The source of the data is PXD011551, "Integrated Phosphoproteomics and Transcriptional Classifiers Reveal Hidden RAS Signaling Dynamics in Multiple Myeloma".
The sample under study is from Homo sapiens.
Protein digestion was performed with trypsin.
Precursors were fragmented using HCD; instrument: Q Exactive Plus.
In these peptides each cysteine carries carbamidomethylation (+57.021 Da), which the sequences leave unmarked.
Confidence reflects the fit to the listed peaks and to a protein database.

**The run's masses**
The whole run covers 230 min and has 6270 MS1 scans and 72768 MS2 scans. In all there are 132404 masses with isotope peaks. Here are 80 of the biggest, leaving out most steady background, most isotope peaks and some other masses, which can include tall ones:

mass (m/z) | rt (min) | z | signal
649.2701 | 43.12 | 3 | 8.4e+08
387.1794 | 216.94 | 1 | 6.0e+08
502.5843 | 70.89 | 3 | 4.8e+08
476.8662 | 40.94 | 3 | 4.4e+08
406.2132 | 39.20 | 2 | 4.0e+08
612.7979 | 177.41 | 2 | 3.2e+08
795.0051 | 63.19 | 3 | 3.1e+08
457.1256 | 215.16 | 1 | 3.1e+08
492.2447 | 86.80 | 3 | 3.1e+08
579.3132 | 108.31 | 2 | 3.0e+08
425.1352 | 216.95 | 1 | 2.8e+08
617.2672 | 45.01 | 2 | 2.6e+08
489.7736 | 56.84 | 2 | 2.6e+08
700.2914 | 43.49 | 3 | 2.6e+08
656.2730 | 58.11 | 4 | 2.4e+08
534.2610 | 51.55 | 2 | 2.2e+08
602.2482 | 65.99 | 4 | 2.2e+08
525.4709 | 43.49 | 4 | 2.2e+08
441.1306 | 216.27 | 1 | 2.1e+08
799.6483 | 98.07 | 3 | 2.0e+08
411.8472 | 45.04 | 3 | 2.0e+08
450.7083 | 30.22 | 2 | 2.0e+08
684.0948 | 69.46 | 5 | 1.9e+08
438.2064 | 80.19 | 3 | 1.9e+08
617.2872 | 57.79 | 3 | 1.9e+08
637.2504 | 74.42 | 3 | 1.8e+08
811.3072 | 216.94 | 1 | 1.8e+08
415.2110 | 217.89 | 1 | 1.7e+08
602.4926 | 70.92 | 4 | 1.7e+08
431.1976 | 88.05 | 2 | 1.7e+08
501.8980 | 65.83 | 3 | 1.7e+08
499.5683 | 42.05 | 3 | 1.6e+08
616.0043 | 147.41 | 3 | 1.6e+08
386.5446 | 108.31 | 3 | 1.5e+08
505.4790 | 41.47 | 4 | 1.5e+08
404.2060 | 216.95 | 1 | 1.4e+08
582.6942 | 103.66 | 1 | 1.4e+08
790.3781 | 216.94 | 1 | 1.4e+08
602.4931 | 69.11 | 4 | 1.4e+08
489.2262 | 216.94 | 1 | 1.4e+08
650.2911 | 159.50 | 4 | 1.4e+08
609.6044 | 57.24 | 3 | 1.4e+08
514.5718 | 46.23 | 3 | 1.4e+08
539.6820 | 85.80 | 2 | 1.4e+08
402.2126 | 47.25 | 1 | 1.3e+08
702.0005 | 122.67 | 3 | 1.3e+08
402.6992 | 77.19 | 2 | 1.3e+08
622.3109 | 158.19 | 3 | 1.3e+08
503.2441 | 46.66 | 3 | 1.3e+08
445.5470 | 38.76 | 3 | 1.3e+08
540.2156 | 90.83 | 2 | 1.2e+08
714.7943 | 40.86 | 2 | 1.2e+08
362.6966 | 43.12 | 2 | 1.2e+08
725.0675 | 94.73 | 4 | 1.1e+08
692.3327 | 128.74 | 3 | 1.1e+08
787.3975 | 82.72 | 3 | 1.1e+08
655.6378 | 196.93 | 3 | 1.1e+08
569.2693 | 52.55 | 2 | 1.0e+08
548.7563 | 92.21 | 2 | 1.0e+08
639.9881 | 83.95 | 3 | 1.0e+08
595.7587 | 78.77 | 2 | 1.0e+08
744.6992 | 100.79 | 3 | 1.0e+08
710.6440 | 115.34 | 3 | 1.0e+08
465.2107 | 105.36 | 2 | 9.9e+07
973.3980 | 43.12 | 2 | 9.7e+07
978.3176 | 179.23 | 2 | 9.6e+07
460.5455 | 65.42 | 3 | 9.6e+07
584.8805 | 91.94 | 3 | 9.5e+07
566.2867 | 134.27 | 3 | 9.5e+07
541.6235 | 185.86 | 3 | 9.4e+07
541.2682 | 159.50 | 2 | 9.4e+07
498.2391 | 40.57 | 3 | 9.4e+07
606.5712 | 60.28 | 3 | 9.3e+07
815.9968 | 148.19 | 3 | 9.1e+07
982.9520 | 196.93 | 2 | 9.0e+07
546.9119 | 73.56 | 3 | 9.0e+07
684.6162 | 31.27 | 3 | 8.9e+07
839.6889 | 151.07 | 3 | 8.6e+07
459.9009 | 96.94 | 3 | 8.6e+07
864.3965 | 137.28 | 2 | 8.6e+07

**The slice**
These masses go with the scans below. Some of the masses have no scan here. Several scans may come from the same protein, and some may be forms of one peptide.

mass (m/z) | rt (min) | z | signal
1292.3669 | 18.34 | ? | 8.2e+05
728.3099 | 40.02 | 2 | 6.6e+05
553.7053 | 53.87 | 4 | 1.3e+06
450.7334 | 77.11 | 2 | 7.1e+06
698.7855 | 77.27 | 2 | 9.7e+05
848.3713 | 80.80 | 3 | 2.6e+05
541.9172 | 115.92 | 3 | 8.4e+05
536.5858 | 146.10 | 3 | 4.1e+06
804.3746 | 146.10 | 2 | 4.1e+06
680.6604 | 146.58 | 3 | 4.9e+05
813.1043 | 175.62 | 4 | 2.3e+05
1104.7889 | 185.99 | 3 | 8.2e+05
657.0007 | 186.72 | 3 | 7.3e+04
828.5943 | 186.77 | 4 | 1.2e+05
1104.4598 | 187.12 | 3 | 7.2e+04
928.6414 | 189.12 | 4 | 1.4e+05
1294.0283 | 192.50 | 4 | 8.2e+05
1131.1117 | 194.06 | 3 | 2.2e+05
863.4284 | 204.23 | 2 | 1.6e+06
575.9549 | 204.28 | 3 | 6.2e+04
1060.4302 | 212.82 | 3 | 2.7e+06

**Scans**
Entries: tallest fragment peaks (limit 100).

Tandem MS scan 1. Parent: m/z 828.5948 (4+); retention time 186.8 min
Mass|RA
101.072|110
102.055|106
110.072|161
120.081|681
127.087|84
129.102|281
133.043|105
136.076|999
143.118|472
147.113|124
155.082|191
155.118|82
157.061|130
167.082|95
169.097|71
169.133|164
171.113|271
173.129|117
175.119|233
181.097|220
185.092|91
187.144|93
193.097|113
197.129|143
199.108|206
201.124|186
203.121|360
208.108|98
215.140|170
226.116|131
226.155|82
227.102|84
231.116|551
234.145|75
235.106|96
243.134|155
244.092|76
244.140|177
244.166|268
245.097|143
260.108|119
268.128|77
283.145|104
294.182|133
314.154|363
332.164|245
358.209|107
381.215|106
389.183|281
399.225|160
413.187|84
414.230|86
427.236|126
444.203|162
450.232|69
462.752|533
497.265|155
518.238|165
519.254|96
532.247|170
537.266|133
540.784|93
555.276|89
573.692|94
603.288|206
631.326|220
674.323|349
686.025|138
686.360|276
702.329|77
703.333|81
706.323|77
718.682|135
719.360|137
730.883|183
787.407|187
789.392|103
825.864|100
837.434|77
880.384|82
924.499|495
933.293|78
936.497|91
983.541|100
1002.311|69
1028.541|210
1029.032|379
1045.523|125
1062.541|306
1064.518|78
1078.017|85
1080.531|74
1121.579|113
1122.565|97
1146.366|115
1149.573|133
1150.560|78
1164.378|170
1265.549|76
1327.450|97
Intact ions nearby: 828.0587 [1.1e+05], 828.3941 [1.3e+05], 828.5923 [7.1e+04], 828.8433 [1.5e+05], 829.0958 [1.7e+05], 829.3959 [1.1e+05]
Peptide matches:
#1 RSS[+79.9663]MSSCGSSGYFSSSPTLSSS[+79.9663]PPVLCNPK - low, 45%
#2 RS[+79.9663]SMSSCGSSGYFSSSPTLSSS[+79.9663]PPVLCNPK - very low, 10%
#3 RSSMS[+79.9663]SCGSSGYFSSSPTLSSS[+79.9663]PPVLCNPK - very low, 10%
#4 RSSMSS[+79.9663]CGSSGYFSSSPTLSSS[+79.9663]PPVLCNPK - very low, 10%
#5 none of these - very low, 25%
Protein: DEP domain-containing mTOR-interacting protein (DEPTOR, Q8TB45), if the peptide is right
Fragment ions (top candidate): 147.113 -> y1, 244.166 -> y2, 358.209 -> y3, 518.238 -> y4, 631.326 -> y5, 414.230 -> y7 2+, 924.499 -> y8, 462.752 -> y8 2+, 1265.549 -> y11, 244.140 -> b2, 933.293 -> b8, 1164.378 -> b11, 1327.450 -> b12, 129.102 -> y1-H2O, 226.155 -> y2-H2O, 497.265 -> y9-H3PO4 2+, 1080.531 -> y10-H3PO4, 540.784 -> y10-H3PO4 2+, 444.203 -> b4-H3PO4, 1002.311 -> b9-H2O, 1146.366 -> b11-H2O, 573.692 -> b11-H2O 2+, 294.182 -> int PPV, 399.225 -> int SPTL, 120.081 -> F immonium, 133.043 -> C(cam) immonium, 136.076 -> Y immonium

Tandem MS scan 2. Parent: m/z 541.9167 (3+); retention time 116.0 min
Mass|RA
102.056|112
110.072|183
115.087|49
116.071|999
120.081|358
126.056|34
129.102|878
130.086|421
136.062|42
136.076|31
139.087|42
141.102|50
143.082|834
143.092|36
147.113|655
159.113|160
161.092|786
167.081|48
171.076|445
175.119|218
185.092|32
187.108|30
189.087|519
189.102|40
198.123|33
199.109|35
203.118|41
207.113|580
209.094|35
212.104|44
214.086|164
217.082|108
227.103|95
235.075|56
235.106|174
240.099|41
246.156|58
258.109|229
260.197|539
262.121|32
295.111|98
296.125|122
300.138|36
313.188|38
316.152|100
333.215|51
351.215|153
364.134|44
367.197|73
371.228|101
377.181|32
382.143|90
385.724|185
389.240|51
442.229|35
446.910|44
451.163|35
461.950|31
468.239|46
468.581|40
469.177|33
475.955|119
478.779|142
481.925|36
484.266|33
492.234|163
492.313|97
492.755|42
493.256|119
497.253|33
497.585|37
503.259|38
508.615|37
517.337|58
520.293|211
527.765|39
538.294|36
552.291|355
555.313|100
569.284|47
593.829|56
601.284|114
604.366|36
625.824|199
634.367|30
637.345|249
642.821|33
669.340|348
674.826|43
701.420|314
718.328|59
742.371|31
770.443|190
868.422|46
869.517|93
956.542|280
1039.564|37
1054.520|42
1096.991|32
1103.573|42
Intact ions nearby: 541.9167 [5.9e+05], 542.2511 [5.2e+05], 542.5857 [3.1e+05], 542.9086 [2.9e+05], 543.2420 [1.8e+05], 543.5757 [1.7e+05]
Peptide matches:
#1 STSFM[+15.9949]SVS[+79.9663]PSKEIK - very high, 99%
Protein: DEP domain-containing mTOR-interacting protein (DEPTOR, Q8TB45)
Fragment ions: 147.113 -> y1, 260.197 -> y2, 389.240 -> y3, 517.337 -> y4, 604.366 -> y5, 701.420 -> y6, 351.215 -> y6 2+, 868.422 -> y7, 1054.520 -> y9, 527.765 -> y9 2+, 601.284 -> y10 2+, 674.826 -> y11 2+, 718.328 -> y12 2+, 189.087 -> b2, 129.102 -> y1-H2O, 130.086 -> y1-NH3, 371.228 -> y3-H2O, 770.443 -> y7-H3PO4, 385.724 -> y7-H3PO4 2+, 869.517 -> y8-H3PO4, 956.542 -> y9-H3PO4, 478.779 -> y9-H3PO4 2+, 1103.573 -> y10-H3PO4, 552.291 -> y10-H3PO4 2+, 569.284 -> y10-CH4SO 2+, 625.824 -> y11-H3PO4 2+, 642.821 -> y11-CH4SO 2+, 669.340 -> y12-H3PO4 2+, 171.076 -> b2-H2O, 258.109 -> b3-H2O, 161.092 -> a2, 159.113 -> int SV-CO, 167.081 -> int PS-H2O, 185.092 -> int PS, 187.108 -> int SV, 207.113 -> int SF-CO, 235.075 -> int M[+15.9949]S, 235.106 -> int SF, 295.111 -> int FM[+15.9949], 313.188 -> int PSK, 364.134 -> int SFM[+15.9949]-H2O, 382.143 -> int SFM[+15.9949], 442.229 -> int PSKE, 451.163 -> int SVS[+79.9663]P, 469.177 -> int SFM[+15.9949]S, 555.313 -> int PSKEI, 102.056 -> E immonium, 120.081 -> F immonium

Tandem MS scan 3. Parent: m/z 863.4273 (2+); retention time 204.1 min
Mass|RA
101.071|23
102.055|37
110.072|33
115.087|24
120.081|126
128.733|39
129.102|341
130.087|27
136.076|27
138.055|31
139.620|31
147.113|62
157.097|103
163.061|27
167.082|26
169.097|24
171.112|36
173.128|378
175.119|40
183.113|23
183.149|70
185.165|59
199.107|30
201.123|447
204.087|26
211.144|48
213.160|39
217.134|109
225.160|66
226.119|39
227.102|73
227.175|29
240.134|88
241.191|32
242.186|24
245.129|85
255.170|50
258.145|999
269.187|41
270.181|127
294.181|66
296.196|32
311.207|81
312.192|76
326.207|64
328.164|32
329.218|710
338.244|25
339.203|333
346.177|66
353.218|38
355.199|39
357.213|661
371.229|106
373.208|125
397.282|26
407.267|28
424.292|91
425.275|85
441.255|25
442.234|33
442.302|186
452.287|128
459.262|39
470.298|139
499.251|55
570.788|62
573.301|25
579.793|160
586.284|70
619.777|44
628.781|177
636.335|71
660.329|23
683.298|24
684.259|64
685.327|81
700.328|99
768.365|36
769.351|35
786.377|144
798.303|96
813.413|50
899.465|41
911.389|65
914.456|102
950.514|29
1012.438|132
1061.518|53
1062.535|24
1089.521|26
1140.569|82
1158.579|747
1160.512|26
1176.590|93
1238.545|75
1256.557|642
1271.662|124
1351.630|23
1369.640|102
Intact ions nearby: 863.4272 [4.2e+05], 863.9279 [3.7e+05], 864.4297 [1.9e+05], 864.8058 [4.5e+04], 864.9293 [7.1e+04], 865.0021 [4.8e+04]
Peptide matches:
#1 SLGVLPFTLNSGS[+79.9663]PEK - high, 95%
Protein: Condensin-2 complex subunit D3 (NCAPD3, P42695)
Fragment ions: 147.113 -> y1, 373.208 -> y3, 684.259 -> y6, 798.303 -> y7, 911.389 -> y8, 1012.438 -> y9, 1256.557 -> y11, 628.781 -> y11 2+, 1369.640 -> y12, 685.327 -> y12 2+, 201.123 -> b2, 258.145 -> b3, 357.213 -> b4, 470.298 -> b5, 129.102 -> y1-H2O, 130.087 -> y1-NH3, 355.199 -> y3-H2O, 442.234 -> y4-H3PO4, 499.251 -> y5-H3PO4, 586.284 -> y6-H3PO4, 700.328 -> y7-H3PO4, 813.413 -> y8-H3PO4, 914.456 -> y9-H3PO4, 1061.518 -> y10-H3PO4, 1158.579 -> y11-H3PO4, 1238.545 -> y11-H2O, 579.793 -> y11-H3PO4 2+, 619.777 -> y11-H2O 2+, 1271.662 -> y12-H3PO4, 1351.630 -> y12-H2O, 636.335 -> y12-H3PO4 2+, 183.113 -> b2-H2O, 240.134 -> b3-H2O, 339.203 -> b4-H2O, 452.287 -> b5-H2O, 173.128 -> a2, 329.218 -> a4, 442.302 -> a5, 157.097 -> int GV, 171.112 -> int LG, 183.149 -> int LP-CO, 185.165 -> int VL-CO, 199.107 -> int PE-CO, 211.144 -> int LP, 213.160 -> int VL, 217.134 -> int PF-CO, 227.102 -> int PE, 245.129 -> int PF, 270.181 -> int LGV, 328.164 -> int PFT-H2O, 346.177 -> int PFT, 459.262 -> int LPFT, 573.301 -> int PFTLN, 102.055 -> E immonium, 120.081 -> F immonium

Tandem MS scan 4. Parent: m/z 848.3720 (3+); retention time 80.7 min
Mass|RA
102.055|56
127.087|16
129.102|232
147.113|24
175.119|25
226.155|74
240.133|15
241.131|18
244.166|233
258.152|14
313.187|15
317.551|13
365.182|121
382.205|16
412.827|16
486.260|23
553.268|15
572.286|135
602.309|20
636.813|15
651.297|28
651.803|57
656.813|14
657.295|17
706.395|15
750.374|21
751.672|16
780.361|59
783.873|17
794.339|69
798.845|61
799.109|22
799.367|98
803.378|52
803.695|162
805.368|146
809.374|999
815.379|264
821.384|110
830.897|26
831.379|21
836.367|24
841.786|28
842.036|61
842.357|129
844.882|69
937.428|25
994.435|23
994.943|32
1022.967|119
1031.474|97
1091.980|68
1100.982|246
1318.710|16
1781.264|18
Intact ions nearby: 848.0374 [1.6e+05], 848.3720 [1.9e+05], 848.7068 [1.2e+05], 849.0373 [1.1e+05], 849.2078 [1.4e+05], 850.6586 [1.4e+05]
Peptide matches:
#1 TRWLNSGRGDEASEEGQNGSS[+79.9663]PK via the M+1 peak - high, 95%
Protein: Alpha-adducin (ADD1, P35611)
Fragment ions: 147.113 -> y1, 244.166 -> y2, 258.152 -> b2, 486.260 -> b8 2+, 572.286 -> b10 2+, 636.813 -> b11 2+, 780.361 -> b14 2+, 844.882 -> b15 2+, 937.428 -> b17 2+, 994.435 -> b18 2+, 1022.967 -> b19 2+, 129.102 -> y1-H2O, 226.155 -> y2-H2O, 313.187 -> y3-H3PO4, 241.131 -> b2-NH3, 836.367 -> b15-NH3 2+, 1100.982 -> b21-H3PO4 2+, 815.379 -> precursor-H3PO4 3+, 842.036 -> precursor-H2O 3+, 842.357 -> precursor-NH3 3+, 102.055 -> E immonium, 994.943 -> b18 2+ isotope

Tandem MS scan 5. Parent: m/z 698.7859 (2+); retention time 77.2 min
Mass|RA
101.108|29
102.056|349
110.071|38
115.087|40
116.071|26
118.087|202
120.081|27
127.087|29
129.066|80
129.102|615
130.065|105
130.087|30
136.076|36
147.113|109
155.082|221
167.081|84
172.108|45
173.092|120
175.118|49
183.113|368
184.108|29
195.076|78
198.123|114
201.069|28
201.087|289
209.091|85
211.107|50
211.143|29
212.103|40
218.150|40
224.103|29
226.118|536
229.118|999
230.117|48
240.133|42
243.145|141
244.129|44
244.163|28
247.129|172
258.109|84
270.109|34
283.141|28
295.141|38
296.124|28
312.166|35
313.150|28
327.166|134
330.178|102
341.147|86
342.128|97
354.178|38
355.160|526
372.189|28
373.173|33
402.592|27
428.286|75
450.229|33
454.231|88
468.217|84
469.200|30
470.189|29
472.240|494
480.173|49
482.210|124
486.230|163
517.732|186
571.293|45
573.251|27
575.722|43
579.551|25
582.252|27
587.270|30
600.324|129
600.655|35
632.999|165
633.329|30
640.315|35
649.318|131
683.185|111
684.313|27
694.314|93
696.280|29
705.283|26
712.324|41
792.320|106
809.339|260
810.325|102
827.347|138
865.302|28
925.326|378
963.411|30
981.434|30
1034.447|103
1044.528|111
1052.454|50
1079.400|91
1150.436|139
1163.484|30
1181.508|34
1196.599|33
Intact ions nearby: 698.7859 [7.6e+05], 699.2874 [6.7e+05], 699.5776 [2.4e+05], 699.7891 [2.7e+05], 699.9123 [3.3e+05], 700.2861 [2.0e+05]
Peptide matches:
#1 NKSSS[+79.9663]PEDPGAEV - moderate, 70%
#2 NKSS[+79.9663]SPEDPGAEV - very low, 30%
Protein: U5 small nuclear ribonucleoprotein TSSC4 (TSSC4, Q9Y5U2)
Fragment ions (top candidate): 118.087 -> y1, 247.129 -> y2, 472.240 -> y5, 587.270 -> y6, 243.145 -> b2, 330.178 -> b3, 925.326 -> b8, 1079.400 -> b10, 1150.436 -> b11, 575.722 -> b11 2+, 229.118 -> y2-H2O, 454.231 -> y5-H2O, 226.118 -> b2-NH3, 312.166 -> b3-H2O, 313.150 -> b3-NH3, 486.230 -> b5-H3PO4, 712.324 -> b7-H3PO4, 827.347 -> b8-H3PO4, 981.434 -> b10-H3PO4, 1052.454 -> b11-H3PO4, 1181.508 -> b12-H3PO4, 258.109 -> int GAE, 270.109 -> int DPG, 341.147 -> int DPGA, 342.128 -> int PED, 355.160 -> int PGAE, 101.108 -> K immonium, 102.056 -> E immonium

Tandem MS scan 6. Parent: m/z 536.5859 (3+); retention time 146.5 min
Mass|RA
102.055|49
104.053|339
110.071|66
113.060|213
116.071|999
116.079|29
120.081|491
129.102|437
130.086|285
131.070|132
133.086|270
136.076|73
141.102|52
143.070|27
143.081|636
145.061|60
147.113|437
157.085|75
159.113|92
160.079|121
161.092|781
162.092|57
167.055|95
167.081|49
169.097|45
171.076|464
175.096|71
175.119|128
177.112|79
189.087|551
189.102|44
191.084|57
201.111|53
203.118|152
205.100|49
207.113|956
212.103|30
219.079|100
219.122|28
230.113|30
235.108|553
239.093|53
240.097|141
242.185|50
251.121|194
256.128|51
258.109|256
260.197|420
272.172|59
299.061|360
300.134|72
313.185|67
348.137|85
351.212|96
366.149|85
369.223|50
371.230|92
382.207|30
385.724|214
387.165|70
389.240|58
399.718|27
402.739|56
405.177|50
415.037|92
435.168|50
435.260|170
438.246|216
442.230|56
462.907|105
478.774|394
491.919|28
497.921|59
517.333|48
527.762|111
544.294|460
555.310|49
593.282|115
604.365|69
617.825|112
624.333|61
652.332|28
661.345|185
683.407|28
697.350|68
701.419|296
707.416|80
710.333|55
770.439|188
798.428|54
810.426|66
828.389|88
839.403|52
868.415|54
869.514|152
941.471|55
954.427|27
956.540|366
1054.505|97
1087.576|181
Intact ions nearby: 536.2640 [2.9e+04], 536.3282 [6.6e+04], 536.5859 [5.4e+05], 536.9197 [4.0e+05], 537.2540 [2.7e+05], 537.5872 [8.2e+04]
Against scan 2, this peptide measures about 15.99 Da lighter. Shared peaks include scan 2's y2, y3, y4, y5, y6, y6 2+, y7 and y9 2+. Shifted by that mass, divided by the ion's charge: scan 2's y10 2+ to 593.282, y12 2+ to 710.333.
Peptide matches:
#1 STSFMSVS[+79.9663]PSKEIK - very high, 99%
Protein: DEP domain-containing mTOR-interacting protein (DEPTOR, Q8TB45)
Fragment ions: 147.113 -> y1, 260.197 -> y2, 389.240 -> y3, 517.333 -> y4, 604.365 -> y5, 701.419 -> y6, 351.212 -> y6 2+, 868.415 -> y7, 527.762 -> y9 2+, 593.282 -> y10 2+, 710.333 -> y12 2+, 189.087 -> b2, 129.102 -> y1-H2O, 130.086 -> y1-NH3, 242.185 -> y2-H2O, 371.230 -> y3-H2O, 683.407 -> y6-H2O, 770.439 -> y7-H3PO4, 385.724 -> y7-H3PO4 2+, 869.514 -> y8-H3PO4, 435.260 -> y8-H3PO4 2+, 956.540 -> y9-H3PO4, 478.774 -> y9-H3PO4 2+, 1087.576 -> y10-H3PO4, 544.294 -> y10-H3PO4 2+, 617.825 -> y11-H3PO4 2+, 661.345 -> y12-H3PO4 2+, 171.076 -> b2-H2O, 258.109 -> b3-H2O, 405.177 -> b4-H2O, 161.092 -> a2, 191.084 -> int MS-CO, 207.113 -> int SF-CO, 219.079 -> int MS, 235.108 -> int SF, 313.185 -> int PSK, 348.137 -> int SFM-H2O, 366.149 -> int SFM, 442.230 -> int PSKE, 555.310 -> int PSKEI, 102.055 -> E immonium, 104.053 -> M immonium, 120.081 -> F immonium

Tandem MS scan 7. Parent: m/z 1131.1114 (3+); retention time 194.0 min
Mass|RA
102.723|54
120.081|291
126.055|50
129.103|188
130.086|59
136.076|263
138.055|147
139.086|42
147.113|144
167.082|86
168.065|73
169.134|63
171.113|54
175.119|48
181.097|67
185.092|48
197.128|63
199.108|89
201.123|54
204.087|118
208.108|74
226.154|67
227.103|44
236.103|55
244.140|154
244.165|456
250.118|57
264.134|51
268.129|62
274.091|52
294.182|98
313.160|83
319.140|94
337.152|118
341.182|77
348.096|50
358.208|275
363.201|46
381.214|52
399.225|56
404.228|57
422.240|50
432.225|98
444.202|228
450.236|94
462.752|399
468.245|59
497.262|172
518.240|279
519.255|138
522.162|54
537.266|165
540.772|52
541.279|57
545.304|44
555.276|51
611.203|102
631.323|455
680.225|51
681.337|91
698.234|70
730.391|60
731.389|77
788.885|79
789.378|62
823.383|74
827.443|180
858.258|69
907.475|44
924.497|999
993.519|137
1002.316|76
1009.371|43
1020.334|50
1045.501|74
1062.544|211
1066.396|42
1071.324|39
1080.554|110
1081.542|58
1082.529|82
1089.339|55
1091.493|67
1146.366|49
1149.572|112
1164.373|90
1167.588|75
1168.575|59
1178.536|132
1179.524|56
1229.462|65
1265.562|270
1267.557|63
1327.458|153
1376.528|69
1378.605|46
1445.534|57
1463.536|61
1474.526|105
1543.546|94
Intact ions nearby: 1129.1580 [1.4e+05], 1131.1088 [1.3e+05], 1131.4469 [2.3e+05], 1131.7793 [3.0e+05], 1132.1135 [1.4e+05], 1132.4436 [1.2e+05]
Peptide matches:
#1 RSS[+79.9663]MSSCGSSGYFSSS[+79.9663]PTLSSS[+79.9663]PPVLCNPK - moderate, 70%
#2 RSS[+79.9663]MSSCGSSGYFS[+79.9663]SSPTLSSS[+79.9663]PPVLCNPK - very low, 10%
#3 RSS[+79.9663]MSSCGSSGYFSS[+79.9663]SPTLSSS[+79.9663]PPVLCNPK - very low, 5%
#4 RSS[+79.9663]MSSCGSSGYFSSSPT[+79.9663]LSSS[+79.9663]PPVLCNPK - very low, 5%
Protein: DEP domain-containing mTOR-interacting protein (DEPTOR, Q8TB45)
Fragment ions (top candidate): 147.113 -> y1, 244.165 -> y2, 358.208 -> y3, 518.240 -> y4, 631.323 -> y5, 730.391 -> y6, 827.443 -> y7, 924.497 -> y8, 462.752 -> y8 2+, 1091.493 -> y9, 1178.536 -> y10, 1265.562 -> y11, 244.140 -> b2, 1020.334 -> b9, 1164.373 -> b11, 1327.458 -> b12, 1474.526 -> b13, 129.103 -> y1-H2O, 130.086 -> y1-NH3, 226.154 -> y2-H2O, 341.182 -> y3-NH3, 907.475 -> y8-NH3, 993.519 -> y9-H3PO4, 497.262 -> y9-H3PO4 2+, 1080.554 -> y10-H3PO4, 540.772 -> y10-H3PO4 2+, 1167.588 -> y11-H3PO4, 823.383 -> y15-H3PO4 2+, 313.160 -> b3-H3PO4, 444.202 -> b4-H3PO4, 611.203 -> b5-H2O, 698.234 -> b6-H2O, 858.258 -> b7-H2O, 1002.316 -> b9-H2O, 1089.339 -> b10-H2O, 1066.396 -> b11-H3PO4, 1146.366 -> b11-H2O, 1229.462 -> b12-H3PO4, 1376.528 -> b13-H3PO4, 1543.546 -> b14-H2O, 169.134 -> int PV-CO, 171.113 -> int PT-CO, 181.097 -> int PT-H2O, 197.128 -> int PV, 199.108 -> int PT, 201.123 -> int LS, 294.182 -> int PPV, 399.225 -> int PTLS, 681.337 -> int PPVLCN, 120.081 -> F immonium, 136.076 -> Y immonium, 541.279 -> y10-H3PO4 2+ isotope

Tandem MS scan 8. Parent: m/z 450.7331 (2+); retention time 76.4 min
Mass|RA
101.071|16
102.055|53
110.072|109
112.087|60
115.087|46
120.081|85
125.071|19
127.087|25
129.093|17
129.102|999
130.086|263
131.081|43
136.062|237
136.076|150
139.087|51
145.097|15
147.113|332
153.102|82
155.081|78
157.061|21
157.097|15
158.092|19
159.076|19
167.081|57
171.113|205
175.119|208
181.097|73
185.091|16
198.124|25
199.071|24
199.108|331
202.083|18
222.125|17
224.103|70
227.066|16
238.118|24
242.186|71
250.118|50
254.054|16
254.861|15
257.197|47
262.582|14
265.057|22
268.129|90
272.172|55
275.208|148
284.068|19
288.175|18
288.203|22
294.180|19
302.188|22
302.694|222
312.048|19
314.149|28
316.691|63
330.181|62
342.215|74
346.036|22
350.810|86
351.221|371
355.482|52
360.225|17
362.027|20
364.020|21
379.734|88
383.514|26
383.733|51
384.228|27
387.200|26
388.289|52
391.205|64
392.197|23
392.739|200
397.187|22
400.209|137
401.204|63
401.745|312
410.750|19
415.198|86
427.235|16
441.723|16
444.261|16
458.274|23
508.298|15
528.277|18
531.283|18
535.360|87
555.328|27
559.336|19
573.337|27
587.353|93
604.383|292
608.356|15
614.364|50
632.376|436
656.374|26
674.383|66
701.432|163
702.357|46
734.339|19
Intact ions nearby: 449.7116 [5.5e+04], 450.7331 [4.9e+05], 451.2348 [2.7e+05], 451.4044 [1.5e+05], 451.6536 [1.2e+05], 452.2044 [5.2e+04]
Peptide matches:
#1 TPS[+79.9663]FLKK - very high, 99%
Protein: Alpha-adducin (ADD1, P35611) (or a close relative)
Fragment ions: 147.113 -> y1, 275.208 -> y2, 388.289 -> y3, 535.360 -> y4, 702.357 -> y5, 400.209 -> y6 2+, 199.108 -> b2, 129.102 -> y1-H2O, 130.086 -> y1-NH3, 257.197 -> y2-H2O, 604.383 -> y5-H3PO4, 302.694 -> y5-H3PO4 2+, 701.432 -> y6-H3PO4, 351.221 -> y6-H3PO4 2+, 391.205 -> y6-H2O 2+, 181.097 -> b2-H2O, 268.129 -> b3-H3PO4, 415.198 -> b4-H3PO4, 528.277 -> b5-H3PO4, 656.374 -> b6-H3PO4, 171.113 -> a2, 401.745 -> precursor-H3PO4 2+, 441.723 -> precursor-H2O 2+, 242.186 -> int LK, 265.057 -> int PS[+79.9663], 120.081 -> F immonium

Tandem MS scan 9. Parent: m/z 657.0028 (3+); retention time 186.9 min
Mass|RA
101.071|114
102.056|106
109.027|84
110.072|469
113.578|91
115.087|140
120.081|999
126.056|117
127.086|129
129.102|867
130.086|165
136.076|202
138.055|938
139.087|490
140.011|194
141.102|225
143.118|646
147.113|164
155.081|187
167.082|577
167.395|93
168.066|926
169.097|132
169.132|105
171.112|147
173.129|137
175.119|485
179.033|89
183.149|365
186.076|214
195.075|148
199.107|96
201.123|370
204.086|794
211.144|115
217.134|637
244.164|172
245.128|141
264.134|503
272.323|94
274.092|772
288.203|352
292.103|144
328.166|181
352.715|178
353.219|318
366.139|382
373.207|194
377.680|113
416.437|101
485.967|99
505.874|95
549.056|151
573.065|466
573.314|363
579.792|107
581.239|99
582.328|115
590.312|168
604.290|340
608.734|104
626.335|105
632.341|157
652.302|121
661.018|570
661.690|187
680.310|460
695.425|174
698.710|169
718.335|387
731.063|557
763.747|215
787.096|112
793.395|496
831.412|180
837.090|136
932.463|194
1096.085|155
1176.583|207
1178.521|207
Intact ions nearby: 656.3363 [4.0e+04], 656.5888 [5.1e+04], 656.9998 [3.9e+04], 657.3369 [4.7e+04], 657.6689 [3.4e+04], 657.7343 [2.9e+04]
Peptide matches:
#1 S[+79.9663]RSLGVLPFTLNSGSPEK - low, 50%
#2 SRS[+79.9663]LGVLPFTLNSGSPEK - low, 40%
Protein: Condensin-2 complex subunit D3 (NCAPD3, P42695)
Fragment ions (top candidate): 147.113 -> y1, 373.207 -> y3, 604.290 -> y6, 718.335 -> y7, 831.412 -> y8, 932.463 -> y9, 1176.583 -> y11, 581.239 -> b5, 680.310 -> b6, 793.395 -> b7, 129.102 -> y1-H2O, 130.086 -> y1-NH3, 579.792 -> y11-H2O 2+, 582.328 -> b6-H3PO4, 695.425 -> b7-H3PO4, 140.011 -> a1, 102.056 -> E immonium, 120.081 -> F immonium

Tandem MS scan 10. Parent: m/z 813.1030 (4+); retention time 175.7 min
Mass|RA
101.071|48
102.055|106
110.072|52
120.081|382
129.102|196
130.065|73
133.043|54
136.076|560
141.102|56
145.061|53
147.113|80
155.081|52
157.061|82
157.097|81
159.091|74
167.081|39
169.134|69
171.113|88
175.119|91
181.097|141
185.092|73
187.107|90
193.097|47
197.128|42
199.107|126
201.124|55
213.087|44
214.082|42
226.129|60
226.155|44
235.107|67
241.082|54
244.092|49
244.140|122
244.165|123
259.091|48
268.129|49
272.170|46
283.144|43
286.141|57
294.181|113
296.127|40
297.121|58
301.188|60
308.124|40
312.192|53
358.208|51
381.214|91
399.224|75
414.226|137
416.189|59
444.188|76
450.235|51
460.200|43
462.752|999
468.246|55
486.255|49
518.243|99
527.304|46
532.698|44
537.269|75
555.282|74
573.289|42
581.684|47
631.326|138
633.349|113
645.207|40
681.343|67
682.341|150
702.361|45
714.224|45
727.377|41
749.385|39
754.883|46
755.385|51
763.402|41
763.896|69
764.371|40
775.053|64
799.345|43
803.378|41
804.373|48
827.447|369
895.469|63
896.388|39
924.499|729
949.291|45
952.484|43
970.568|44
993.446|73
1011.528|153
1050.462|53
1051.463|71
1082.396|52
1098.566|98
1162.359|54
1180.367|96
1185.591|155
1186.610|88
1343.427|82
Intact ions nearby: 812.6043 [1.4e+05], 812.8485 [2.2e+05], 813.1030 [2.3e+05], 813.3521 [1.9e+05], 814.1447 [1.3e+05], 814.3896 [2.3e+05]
Peptide matches:
#1 RSS[+79.9663]M[+15.9949]SSCGSSGYFSSSPTLSSSPPVLCNPK via the M+2 peak - moderate, 65%
#2 RS[+79.9663]SM[+15.9949]SSCGSSGYFSSSPTLSSSPPVLCNPK via the M+2 peak - very low, 15%
#3 RSSM[+15.9949]S[+79.9663]SCGSSGYFSSSPTLSSSPPVLCNPK via the M+2 peak - very low, 15%
Protein: DEP domain-containing mTOR-interacting protein (DEPTOR, Q8TB45)
Fragment ions (top candidate): 147.113 -> y1, 244.165 -> y2, 358.208 -> y3, 518.243 -> y4, 631.326 -> y5, 827.447 -> y7, 414.226 -> y7 2+, 924.499 -> y8, 462.752 -> y8 2+, 1011.528 -> y9, 1098.566 -> y10, 1185.591 -> y11, 244.140 -> b2, 645.207 -> b5, 949.291 -> b8, 1180.367 -> b11, 1343.427 -> b12, 129.102 -> y1-H2O, 226.155 -> y2-H2O, 226.129 -> b2-H2O, 460.200 -> b4-H3PO4, 714.224 -> b6-H2O, 1082.396 -> b11-H3PO4, 1162.359 -> b11-H2O, 581.684 -> b11-H2O 2+, 145.061 -> int GS, 157.097 -> int SP-CO, 167.081 -> int SP-H2O, 169.134 -> int PV-CO, 171.113 -> int PT-CO, 181.097 -> int PT-H2O, 185.092 -> int SP, 197.128 -> int PV, 199.107 -> int PT, 201.124 -> int LS, 235.107 -> int FS, 268.129 -> int SPT-H2O, 286.141 -> int SPT, 294.181 -> int PPV, 308.124 -> int SGY, 312.192 -> int PTL, 381.214 -> int SPPV, 399.224 -> int SPTL, 486.255 -> int PTLSS, 573.289 -> int PTLSSS, 681.343 -> int PPVLCN, 120.081 -> F immonium, 133.043 -> C(cam) immonium, 136.076 -> Y immonium, 682.341 -> int PPVLCN isotope

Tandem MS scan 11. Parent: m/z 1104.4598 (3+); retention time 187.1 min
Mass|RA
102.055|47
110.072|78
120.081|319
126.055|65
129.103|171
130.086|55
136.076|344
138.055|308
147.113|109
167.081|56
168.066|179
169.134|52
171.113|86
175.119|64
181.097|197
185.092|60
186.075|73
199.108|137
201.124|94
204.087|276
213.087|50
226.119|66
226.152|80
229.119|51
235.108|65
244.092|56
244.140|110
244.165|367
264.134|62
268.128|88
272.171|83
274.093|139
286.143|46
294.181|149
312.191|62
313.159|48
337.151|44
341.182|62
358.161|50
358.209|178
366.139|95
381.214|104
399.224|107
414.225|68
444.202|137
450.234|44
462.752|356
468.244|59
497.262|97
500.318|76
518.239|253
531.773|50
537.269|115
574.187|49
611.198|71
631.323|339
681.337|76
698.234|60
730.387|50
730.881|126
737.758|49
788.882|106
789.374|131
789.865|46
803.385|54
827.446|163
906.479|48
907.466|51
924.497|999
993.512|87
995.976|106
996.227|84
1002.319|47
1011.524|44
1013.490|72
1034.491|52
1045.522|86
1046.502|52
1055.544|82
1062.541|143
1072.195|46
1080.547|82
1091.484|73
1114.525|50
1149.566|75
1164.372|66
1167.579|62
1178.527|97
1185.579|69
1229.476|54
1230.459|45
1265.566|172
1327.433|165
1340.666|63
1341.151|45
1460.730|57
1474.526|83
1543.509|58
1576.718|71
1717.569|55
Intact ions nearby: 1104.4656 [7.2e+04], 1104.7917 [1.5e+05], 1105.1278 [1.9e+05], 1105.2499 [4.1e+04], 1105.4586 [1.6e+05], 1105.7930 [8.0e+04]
Peptide matches:
#1 RSS[+79.9663]MSSCGSSGYFSSSPTLSSS[+79.9663]PPVLCNPK - low, 60%
#2 RS[+79.9663]SMSSCGSSGYFSSSPTLSSS[+79.9663]PPVLCNPK - very low, 15%
#3 RSS[+79.9663]MSSCGSSGYFSSSPTLSS[+79.9663]SPPVLCNPK - very low, 10%
#4 none of these - very low, 15%
Protein: DEP domain-containing mTOR-interacting protein (DEPTOR, Q8TB45)
Fragment ions (top candidate): 147.113 -> y1, 244.165 -> y2, 358.209 -> y3, 518.239 -> y4, 631.323 -> y5, 730.387 -> y6, 827.446 -> y7, 414.225 -> y7 2+, 924.497 -> y8, 462.752 -> y8 2+, 1091.484 -> y9, 1178.527 -> y10, 1265.566 -> y11, 788.882 -> y14 2+, 244.140 -> b2, 1164.372 -> b11, 1327.433 -> b12, 1474.526 -> b13, 737.758 -> b13 2+, 129.103 -> y1-H2O, 130.086 -> y1-NH3, 341.182 -> y3-NH3, 907.466 -> y8-NH3, 993.512 -> y9-H3PO4, 497.262 -> y9-H3PO4 2+, 1080.547 -> y10-H3PO4, 1167.579 -> y11-H3PO4, 313.159 -> b3-H3PO4, 444.202 -> b4-H3PO4, 611.198 -> b5-H2O, 698.234 -> b6-H2O, 1002.319 -> b9-H2O, 574.187 -> b11-NH3 2+, 1229.476 -> b12-H3PO4, 167.081 -> int SP-H2O, 171.113 -> int PT-CO, 181.097 -> int PT-H2O, 185.092 -> int SP, 199.108 -> int PT, 201.124 -> int LS, 235.108 -> int FS, 294.181 -> int PPV, 312.191 -> int PTL, 399.224 -> int SPTL, 681.337 -> int PPVLCN, 120.081 -> F immonium, 136.076 -> Y immonium

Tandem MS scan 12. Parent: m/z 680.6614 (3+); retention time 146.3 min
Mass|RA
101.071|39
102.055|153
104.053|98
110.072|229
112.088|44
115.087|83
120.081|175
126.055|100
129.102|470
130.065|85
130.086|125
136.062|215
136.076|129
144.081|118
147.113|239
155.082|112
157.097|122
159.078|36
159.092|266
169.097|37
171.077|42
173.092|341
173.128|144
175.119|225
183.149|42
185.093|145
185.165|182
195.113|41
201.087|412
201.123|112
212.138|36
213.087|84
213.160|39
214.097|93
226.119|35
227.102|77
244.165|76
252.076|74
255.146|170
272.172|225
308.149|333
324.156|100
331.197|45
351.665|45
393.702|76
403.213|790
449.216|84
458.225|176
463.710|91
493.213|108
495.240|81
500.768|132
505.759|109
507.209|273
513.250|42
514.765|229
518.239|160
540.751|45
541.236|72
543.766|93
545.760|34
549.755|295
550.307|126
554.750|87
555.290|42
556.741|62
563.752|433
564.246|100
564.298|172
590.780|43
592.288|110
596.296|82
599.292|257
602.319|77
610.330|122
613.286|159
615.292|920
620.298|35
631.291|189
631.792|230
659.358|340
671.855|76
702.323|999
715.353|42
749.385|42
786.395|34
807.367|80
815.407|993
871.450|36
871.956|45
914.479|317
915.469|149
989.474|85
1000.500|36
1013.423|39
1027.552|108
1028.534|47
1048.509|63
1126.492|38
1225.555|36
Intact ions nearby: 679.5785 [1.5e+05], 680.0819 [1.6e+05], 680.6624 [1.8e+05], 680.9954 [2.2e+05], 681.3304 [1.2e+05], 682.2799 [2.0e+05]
Peptide matches:
#1 AEMKRS[+79.9663]TELVLSPDMPR - low, 60%
#2 AEMKRST[+79.9663]ELVLSPDMPR - low, 40%
Protein: RB1-inducible coiled-coil protein 1 (RB1CC1, Q8TDY2)
Fragment ions (top candidate): 175.119 -> y1, 272.172 -> y2, 403.213 -> y3, 518.239 -> y4, 615.292 -> y5, 308.149 -> y5 2+, 702.323 -> y6, 351.665 -> y6 2+, 815.407 -> y7, 914.479 -> y8, 1027.552 -> y9, 201.087 -> b2, 507.209 -> b8 2+, 1126.492 -> b9, 563.752 -> b9 2+, 1225.555 -> b10, 613.286 -> b10 2+, 255.146 -> y2-NH3, 871.450 -> y15-H3PO4 2+, 599.292 -> b5-NH3, 786.395 -> b7-H3PO4, 393.702 -> b7-H3PO4 2+, 458.225 -> b8-H3PO4 2+, 514.765 -> b9-H3PO4 2+, 554.750 -> b9-H2O 2+, 564.298 -> b10-H3PO4 2+, 173.092 -> a2, 157.097 -> int SP-CO, 173.128 -> int LS-CO, 185.093 -> int SP, 185.165 -> int LV-CO, 201.123 -> int LS, 213.087 -> int PD, 213.160 -> int LV, 102.055 -> E immonium, 104.053 -> M immonium, 112.088 -> R-NH3 immonium, 871.956 -> y15-H3PO4 2+ isotope

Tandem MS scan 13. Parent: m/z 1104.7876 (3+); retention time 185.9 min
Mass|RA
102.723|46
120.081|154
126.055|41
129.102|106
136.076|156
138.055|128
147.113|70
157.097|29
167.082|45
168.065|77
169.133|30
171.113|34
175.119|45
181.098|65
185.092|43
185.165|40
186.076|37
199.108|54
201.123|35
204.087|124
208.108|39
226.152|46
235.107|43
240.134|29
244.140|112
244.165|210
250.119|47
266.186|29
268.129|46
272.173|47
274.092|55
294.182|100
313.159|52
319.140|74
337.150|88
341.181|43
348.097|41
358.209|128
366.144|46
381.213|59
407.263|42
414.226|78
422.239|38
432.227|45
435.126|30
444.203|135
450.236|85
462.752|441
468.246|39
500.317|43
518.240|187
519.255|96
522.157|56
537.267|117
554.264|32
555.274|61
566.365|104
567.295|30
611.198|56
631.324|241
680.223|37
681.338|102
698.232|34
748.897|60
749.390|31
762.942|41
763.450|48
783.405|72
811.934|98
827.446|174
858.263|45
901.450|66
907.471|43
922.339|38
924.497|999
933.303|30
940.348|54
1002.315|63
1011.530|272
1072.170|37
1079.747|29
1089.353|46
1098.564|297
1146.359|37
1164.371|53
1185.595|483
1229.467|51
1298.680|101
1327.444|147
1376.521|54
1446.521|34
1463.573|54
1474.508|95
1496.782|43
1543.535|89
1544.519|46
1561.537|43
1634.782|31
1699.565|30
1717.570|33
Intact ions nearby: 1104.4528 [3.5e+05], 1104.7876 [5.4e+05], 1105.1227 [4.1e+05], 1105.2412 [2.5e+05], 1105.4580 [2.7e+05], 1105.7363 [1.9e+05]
Peptide matches:
#1 RSS[+79.9663]MSSCGSSGYFSSS[+79.9663]PTLSSSPPVLCNPK via the M+1 peak - moderate, 70%
#2 RS[+79.9663]SMSSCGSSGYFSSS[+79.9663]PTLSSSPPVLCNPK via the M+1 peak - very low, 20%
Protein: DEP domain-containing mTOR-interacting protein (DEPTOR, Q8TB45)
Fragment ions (top candidate): 147.113 -> y1, 244.165 -> y2, 358.209 -> y3, 518.240 -> y4, 631.324 -> y5, 827.446 -> y7, 414.226 -> y7 2+, 924.497 -> y8, 462.752 -> y8 2+, 1011.530 -> y9, 1098.564 -> y10, 1185.595 -> y11, 1298.680 -> y12, 1496.782 -> y14, 748.897 -> y14 2+, 244.140 -> b2, 933.303 -> b8, 1327.444 -> b12, 1474.508 -> b13, 1561.537 -> b14, 129.102 -> y1-H2O, 341.181 -> y3-NH3, 907.471 -> y8-NH3, 783.405 -> y15-H3PO4 2+, 313.159 -> b3-H3PO4, 444.203 -> b4-H3PO4, 611.198 -> b5-H2O, 698.232 -> b6-H2O, 858.263 -> b7-H2O, 1002.315 -> b9-H2O, 1089.353 -> b10-H2O, 1229.467 -> b12-H3PO4, 1463.573 -> b14-H3PO4, 1543.535 -> b14-H2O, 1544.519 -> b14-NH3, 1446.521 -> a13, 157.097 -> int SP-CO, 167.082 -> int SP-H2O, 171.113 -> int PT-CO, 181.098 -> int PT-H2O, 185.092 -> int SP, 199.108 -> int PT, 201.123 -> int LS, 235.107 -> int FS, 294.182 -> int PPV, 381.213 -> int SPPV, 407.263 -> int PPVL, 567.295 -> int PPVLC, 681.338 -> int PPVLCN, 120.081 -> F immonium, 136.076 -> Y immonium

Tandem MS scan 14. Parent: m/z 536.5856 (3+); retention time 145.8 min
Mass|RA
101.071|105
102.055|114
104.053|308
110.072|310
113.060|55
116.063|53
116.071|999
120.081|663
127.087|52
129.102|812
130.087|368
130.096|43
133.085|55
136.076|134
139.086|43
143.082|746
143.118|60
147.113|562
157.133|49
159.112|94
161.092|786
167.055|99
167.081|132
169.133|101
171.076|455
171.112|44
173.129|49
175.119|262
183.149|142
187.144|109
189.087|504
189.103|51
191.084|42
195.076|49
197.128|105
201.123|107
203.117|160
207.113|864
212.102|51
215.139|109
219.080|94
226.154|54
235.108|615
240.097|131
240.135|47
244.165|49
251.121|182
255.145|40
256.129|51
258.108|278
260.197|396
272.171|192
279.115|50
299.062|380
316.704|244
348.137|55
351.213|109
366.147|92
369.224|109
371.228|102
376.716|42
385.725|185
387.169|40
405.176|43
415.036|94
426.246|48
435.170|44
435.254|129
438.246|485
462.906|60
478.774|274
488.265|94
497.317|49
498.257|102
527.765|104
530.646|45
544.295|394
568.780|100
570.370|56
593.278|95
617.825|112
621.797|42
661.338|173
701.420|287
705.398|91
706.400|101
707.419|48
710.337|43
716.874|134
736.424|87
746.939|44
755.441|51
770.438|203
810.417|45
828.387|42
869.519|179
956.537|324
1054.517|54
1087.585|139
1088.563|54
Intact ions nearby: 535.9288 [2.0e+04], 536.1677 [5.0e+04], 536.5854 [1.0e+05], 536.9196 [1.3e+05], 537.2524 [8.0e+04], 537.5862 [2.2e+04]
The same precursor as scan 6. The peaks in common include scan 6's b2, y1, y2, y6, y6 2+, y9 2+, y10 2+ and y12 2+.
Peptide matches:
#1 STSFMSVS[+79.9663]PSKEIK - very high, 99%
Protein: DEP domain-containing mTOR-interacting protein (DEPTOR, Q8TB45)
Fragment ions: 147.113 -> y1, 260.197 -> y2, 701.420 -> y6, 351.213 -> y6 2+, 1054.517 -> y9, 527.765 -> y9 2+, 593.278 -> y10 2+, 710.337 -> y12 2+, 189.087 -> b2, 129.102 -> y1-H2O, 130.087 -> y1-NH3, 371.228 -> y3-H2O, 770.438 -> y7-H3PO4, 385.725 -> y7-H3PO4 2+, 435.254 -> y8-H3PO4 2+, 956.537 -> y9-H3PO4, 478.774 -> y9-H3PO4 2+, 1087.585 -> y10-H3PO4, 544.295 -> y10-H3PO4 2+, 617.825 -> y11-H3PO4 2+, 661.338 -> y12-H3PO4 2+, 171.076 -> b2-H2O, 258.108 -> b3-H2O, 405.176 -> b4-H2O, 161.092 -> a2, 191.084 -> int MS-CO, 207.113 -> int SF-CO, 219.080 -> int MS, 235.108 -> int SF, 251.121 -> int FM-CO, 279.115 -> int FM, 348.137 -> int SFM-H2O, 366.147 -> int SFM, 102.055 -> E immonium, 104.053 -> M immonium, 120.081 -> F immonium

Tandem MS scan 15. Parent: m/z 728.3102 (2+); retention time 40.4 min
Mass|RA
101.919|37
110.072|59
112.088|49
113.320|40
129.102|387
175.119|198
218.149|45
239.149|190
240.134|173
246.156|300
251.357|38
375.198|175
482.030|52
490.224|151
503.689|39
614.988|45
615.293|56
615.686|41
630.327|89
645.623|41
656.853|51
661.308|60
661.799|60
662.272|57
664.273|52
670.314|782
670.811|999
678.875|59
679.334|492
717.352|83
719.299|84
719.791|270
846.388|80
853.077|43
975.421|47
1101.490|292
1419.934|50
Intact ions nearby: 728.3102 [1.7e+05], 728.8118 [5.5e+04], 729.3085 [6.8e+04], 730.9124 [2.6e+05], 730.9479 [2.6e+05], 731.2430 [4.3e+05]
Peptide matches:
#1 QKGS[+79.9663]EENLDEAR - very high, 99%
Protein: Alpha-adducin (ADD1, P35611)
Fragment ions: 175.119 -> y1, 246.156 -> y2, 375.198 -> y3, 490.224 -> y4, 717.352 -> y6, 846.388 -> y7, 664.273 -> y11 2+, 1101.490 -> y10-H3PO4, 615.293 -> y11-H3PO4 2+, 239.149 -> b2-H2O, 240.134 -> b2-NH3, 719.299 -> precursor-H2O 2+, 719.791 -> precursor-NH3 2+, 112.088 -> R-NH3 immonium

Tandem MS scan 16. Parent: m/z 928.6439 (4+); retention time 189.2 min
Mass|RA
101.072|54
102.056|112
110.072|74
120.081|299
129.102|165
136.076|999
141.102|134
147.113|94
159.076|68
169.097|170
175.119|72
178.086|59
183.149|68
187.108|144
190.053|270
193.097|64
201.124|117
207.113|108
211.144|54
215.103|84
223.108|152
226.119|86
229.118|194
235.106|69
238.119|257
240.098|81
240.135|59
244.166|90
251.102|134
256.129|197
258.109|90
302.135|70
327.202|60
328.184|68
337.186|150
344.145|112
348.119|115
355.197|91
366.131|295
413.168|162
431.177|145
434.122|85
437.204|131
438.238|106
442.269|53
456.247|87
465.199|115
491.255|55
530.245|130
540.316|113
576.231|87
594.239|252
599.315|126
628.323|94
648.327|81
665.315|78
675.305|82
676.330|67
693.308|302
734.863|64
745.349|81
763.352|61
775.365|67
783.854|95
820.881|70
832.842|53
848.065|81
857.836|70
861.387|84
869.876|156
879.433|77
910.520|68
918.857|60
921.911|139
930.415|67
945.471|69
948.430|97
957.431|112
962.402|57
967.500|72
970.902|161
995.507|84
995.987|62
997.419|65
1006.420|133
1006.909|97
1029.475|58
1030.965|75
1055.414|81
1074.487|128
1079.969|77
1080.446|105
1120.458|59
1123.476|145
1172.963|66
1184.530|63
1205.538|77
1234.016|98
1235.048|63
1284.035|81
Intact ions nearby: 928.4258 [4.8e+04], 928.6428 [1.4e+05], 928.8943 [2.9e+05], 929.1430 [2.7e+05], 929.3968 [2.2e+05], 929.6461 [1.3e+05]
Peptide matches:
#1 YSDVEVPASVTGYSFASDGDSGTCS[+79.9663]PLRHS[+79.9663]FQK - moderate, 70%
#2 YSDVEVPASVTGYSFASDGDS[+79.9663]GTCSPLRHS[+79.9663]FQK - very low, 15%
#3 YSDVEVPASVTGYSFASDGDSGT[+79.9663]CSPLRHS[+79.9663]FQK - very low, 10%
Protein: Alpha-adducin (ADD1, P35611)
Fragment ions (top candidate): 147.113 -> y1, 832.842 -> y13 2+, 918.857 -> y15 2+, 1055.414 -> y18 2+, 251.102 -> b2, 366.131 -> b3, 465.199 -> b4, 594.239 -> b5, 693.308 -> b6, 861.387 -> b8, 948.430 -> b9, 129.102 -> y1-H2O, 491.255 -> y4-H3PO4, 628.323 -> y5-H3PO4, 783.854 -> y13-H3PO4 2+, 869.876 -> y15-H3PO4 2+, 970.902 -> y17-H3PO4 2+, 1006.420 -> y18-H3PO4 2+, 1079.969 -> y19-H3PO4 2+, 1123.476 -> y20-H3PO4 2+, 1284.035 -> y23-H3PO4 2+, 348.119 -> b3-H2O, 576.231 -> b5-H2O, 675.305 -> b6-H2O, 930.415 -> b9-H2O, 1029.475 -> b10-H2O, 223.108 -> a2, 437.204 -> a4, 665.315 -> a6, 238.119 -> int PAS-H2O, 256.129 -> int PAS, 302.135 -> int SDV, 328.184 -> int VEV, 344.145 -> int DVE, 355.197 -> int VPAS, 431.177 -> int SDVE, 456.247 -> int PASVT, 101.072 -> Q immonium, 102.056 -> E immonium, 110.072 -> H immonium, 120.081 -> F immonium, 136.076 -> Y immonium

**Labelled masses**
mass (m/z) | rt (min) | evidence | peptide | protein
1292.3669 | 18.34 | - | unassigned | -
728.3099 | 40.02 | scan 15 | QKGS[+79.9663]EENLDEAR | ADD1
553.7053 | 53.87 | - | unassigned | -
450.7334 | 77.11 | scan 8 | TPS[+79.9663]FLKK | ADD1 (or a close relative)
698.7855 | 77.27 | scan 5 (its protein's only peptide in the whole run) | NKSSS[+79.9663]PEDPGAEV (site uncertain) | TSSC4 (rests on one peptide)
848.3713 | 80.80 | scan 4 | TRWLNSGRGDEASEEGQNGSS[+79.9663]PK via the M+1 peak | ADD1
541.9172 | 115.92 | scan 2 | STSFM[+15.9949]SVS[+79.9663]PSKEIK | DEPTOR
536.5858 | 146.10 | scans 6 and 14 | STSFMSVS[+79.9663]PSKEIK | DEPTOR
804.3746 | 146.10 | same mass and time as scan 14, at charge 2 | STSFMSVS[+79.9663]PSKEIK | DEPTOR
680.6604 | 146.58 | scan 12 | AEMKRS[+79.9663]TELVLSPDMPR (site uncertain) | RB1CC1
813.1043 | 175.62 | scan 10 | RSS[+79.9663]M[+15.9949]SSCGSSGYFSSSPTLSSSPPVLCNPK via the M+2 peak (site uncertain) | DEPTOR
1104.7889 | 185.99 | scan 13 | RSS[+79.9663]MSSCGSSGYFSSS[+79.9663]PTLSSSPPVLCNPK via the M+1 peak (site uncertain) | DEPTOR
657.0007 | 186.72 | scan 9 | S[+79.9663]RSLGVLPFTLNSGSPEK (site uncertain) | NCAPD3
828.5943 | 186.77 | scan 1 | RSS[+79.9663]MSSCGSSGYFSSSPTLSSS[+79.9663]PPVLCNPK (only a guess) | DEPTOR, if the peptide is right
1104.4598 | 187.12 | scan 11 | RSS[+79.9663]MSSCGSSGYFSSSPTLSSS[+79.9663]PPVLCNPK (site uncertain) | DEPTOR
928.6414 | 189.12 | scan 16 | YSDVEVPASVTGYSFASDGDSGTCS[+79.9663]PLRHS[+79.9663]FQK (site uncertain) | ADD1
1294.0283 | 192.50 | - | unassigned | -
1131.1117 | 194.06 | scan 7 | RSS[+79.9663]MSSCGSSGYFSSS[+79.9663]PTLSSS[+79.9663]PPVLCNPK (site uncertain) | DEPTOR
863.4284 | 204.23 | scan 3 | SLGVLPFTLNSGS[+79.9663]PEK | NCAPD3
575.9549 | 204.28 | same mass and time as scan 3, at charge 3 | SLGVLPFTLNSGS[+79.9663]PEK | NCAPD3
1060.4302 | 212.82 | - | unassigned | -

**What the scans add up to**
- Scans 2, 6, 7, 10, 11, 13 and 14: 2 peptides of DEP domain-containing mTOR-interacting protein (DEPTOR, Q8TB45). These scans cover residues 258-271 and 278-307 of its 409 residues. Scan 1 may belong here too.
- Scans 3 and 9: 2 peptides of Condensin-2 complex subunit D3 (NCAPD3, P42695). These scans cover residues 1370-1387 of its 1498 residues.
- Scans 4, 8, 15 and 16: 4 peptides of Alpha-adducin (ADD1, P35611). These scans cover residues 407-439, 445-467, 583-594 and 724-730 of its 737 residues. 1 of the peptides could also come from a close relative.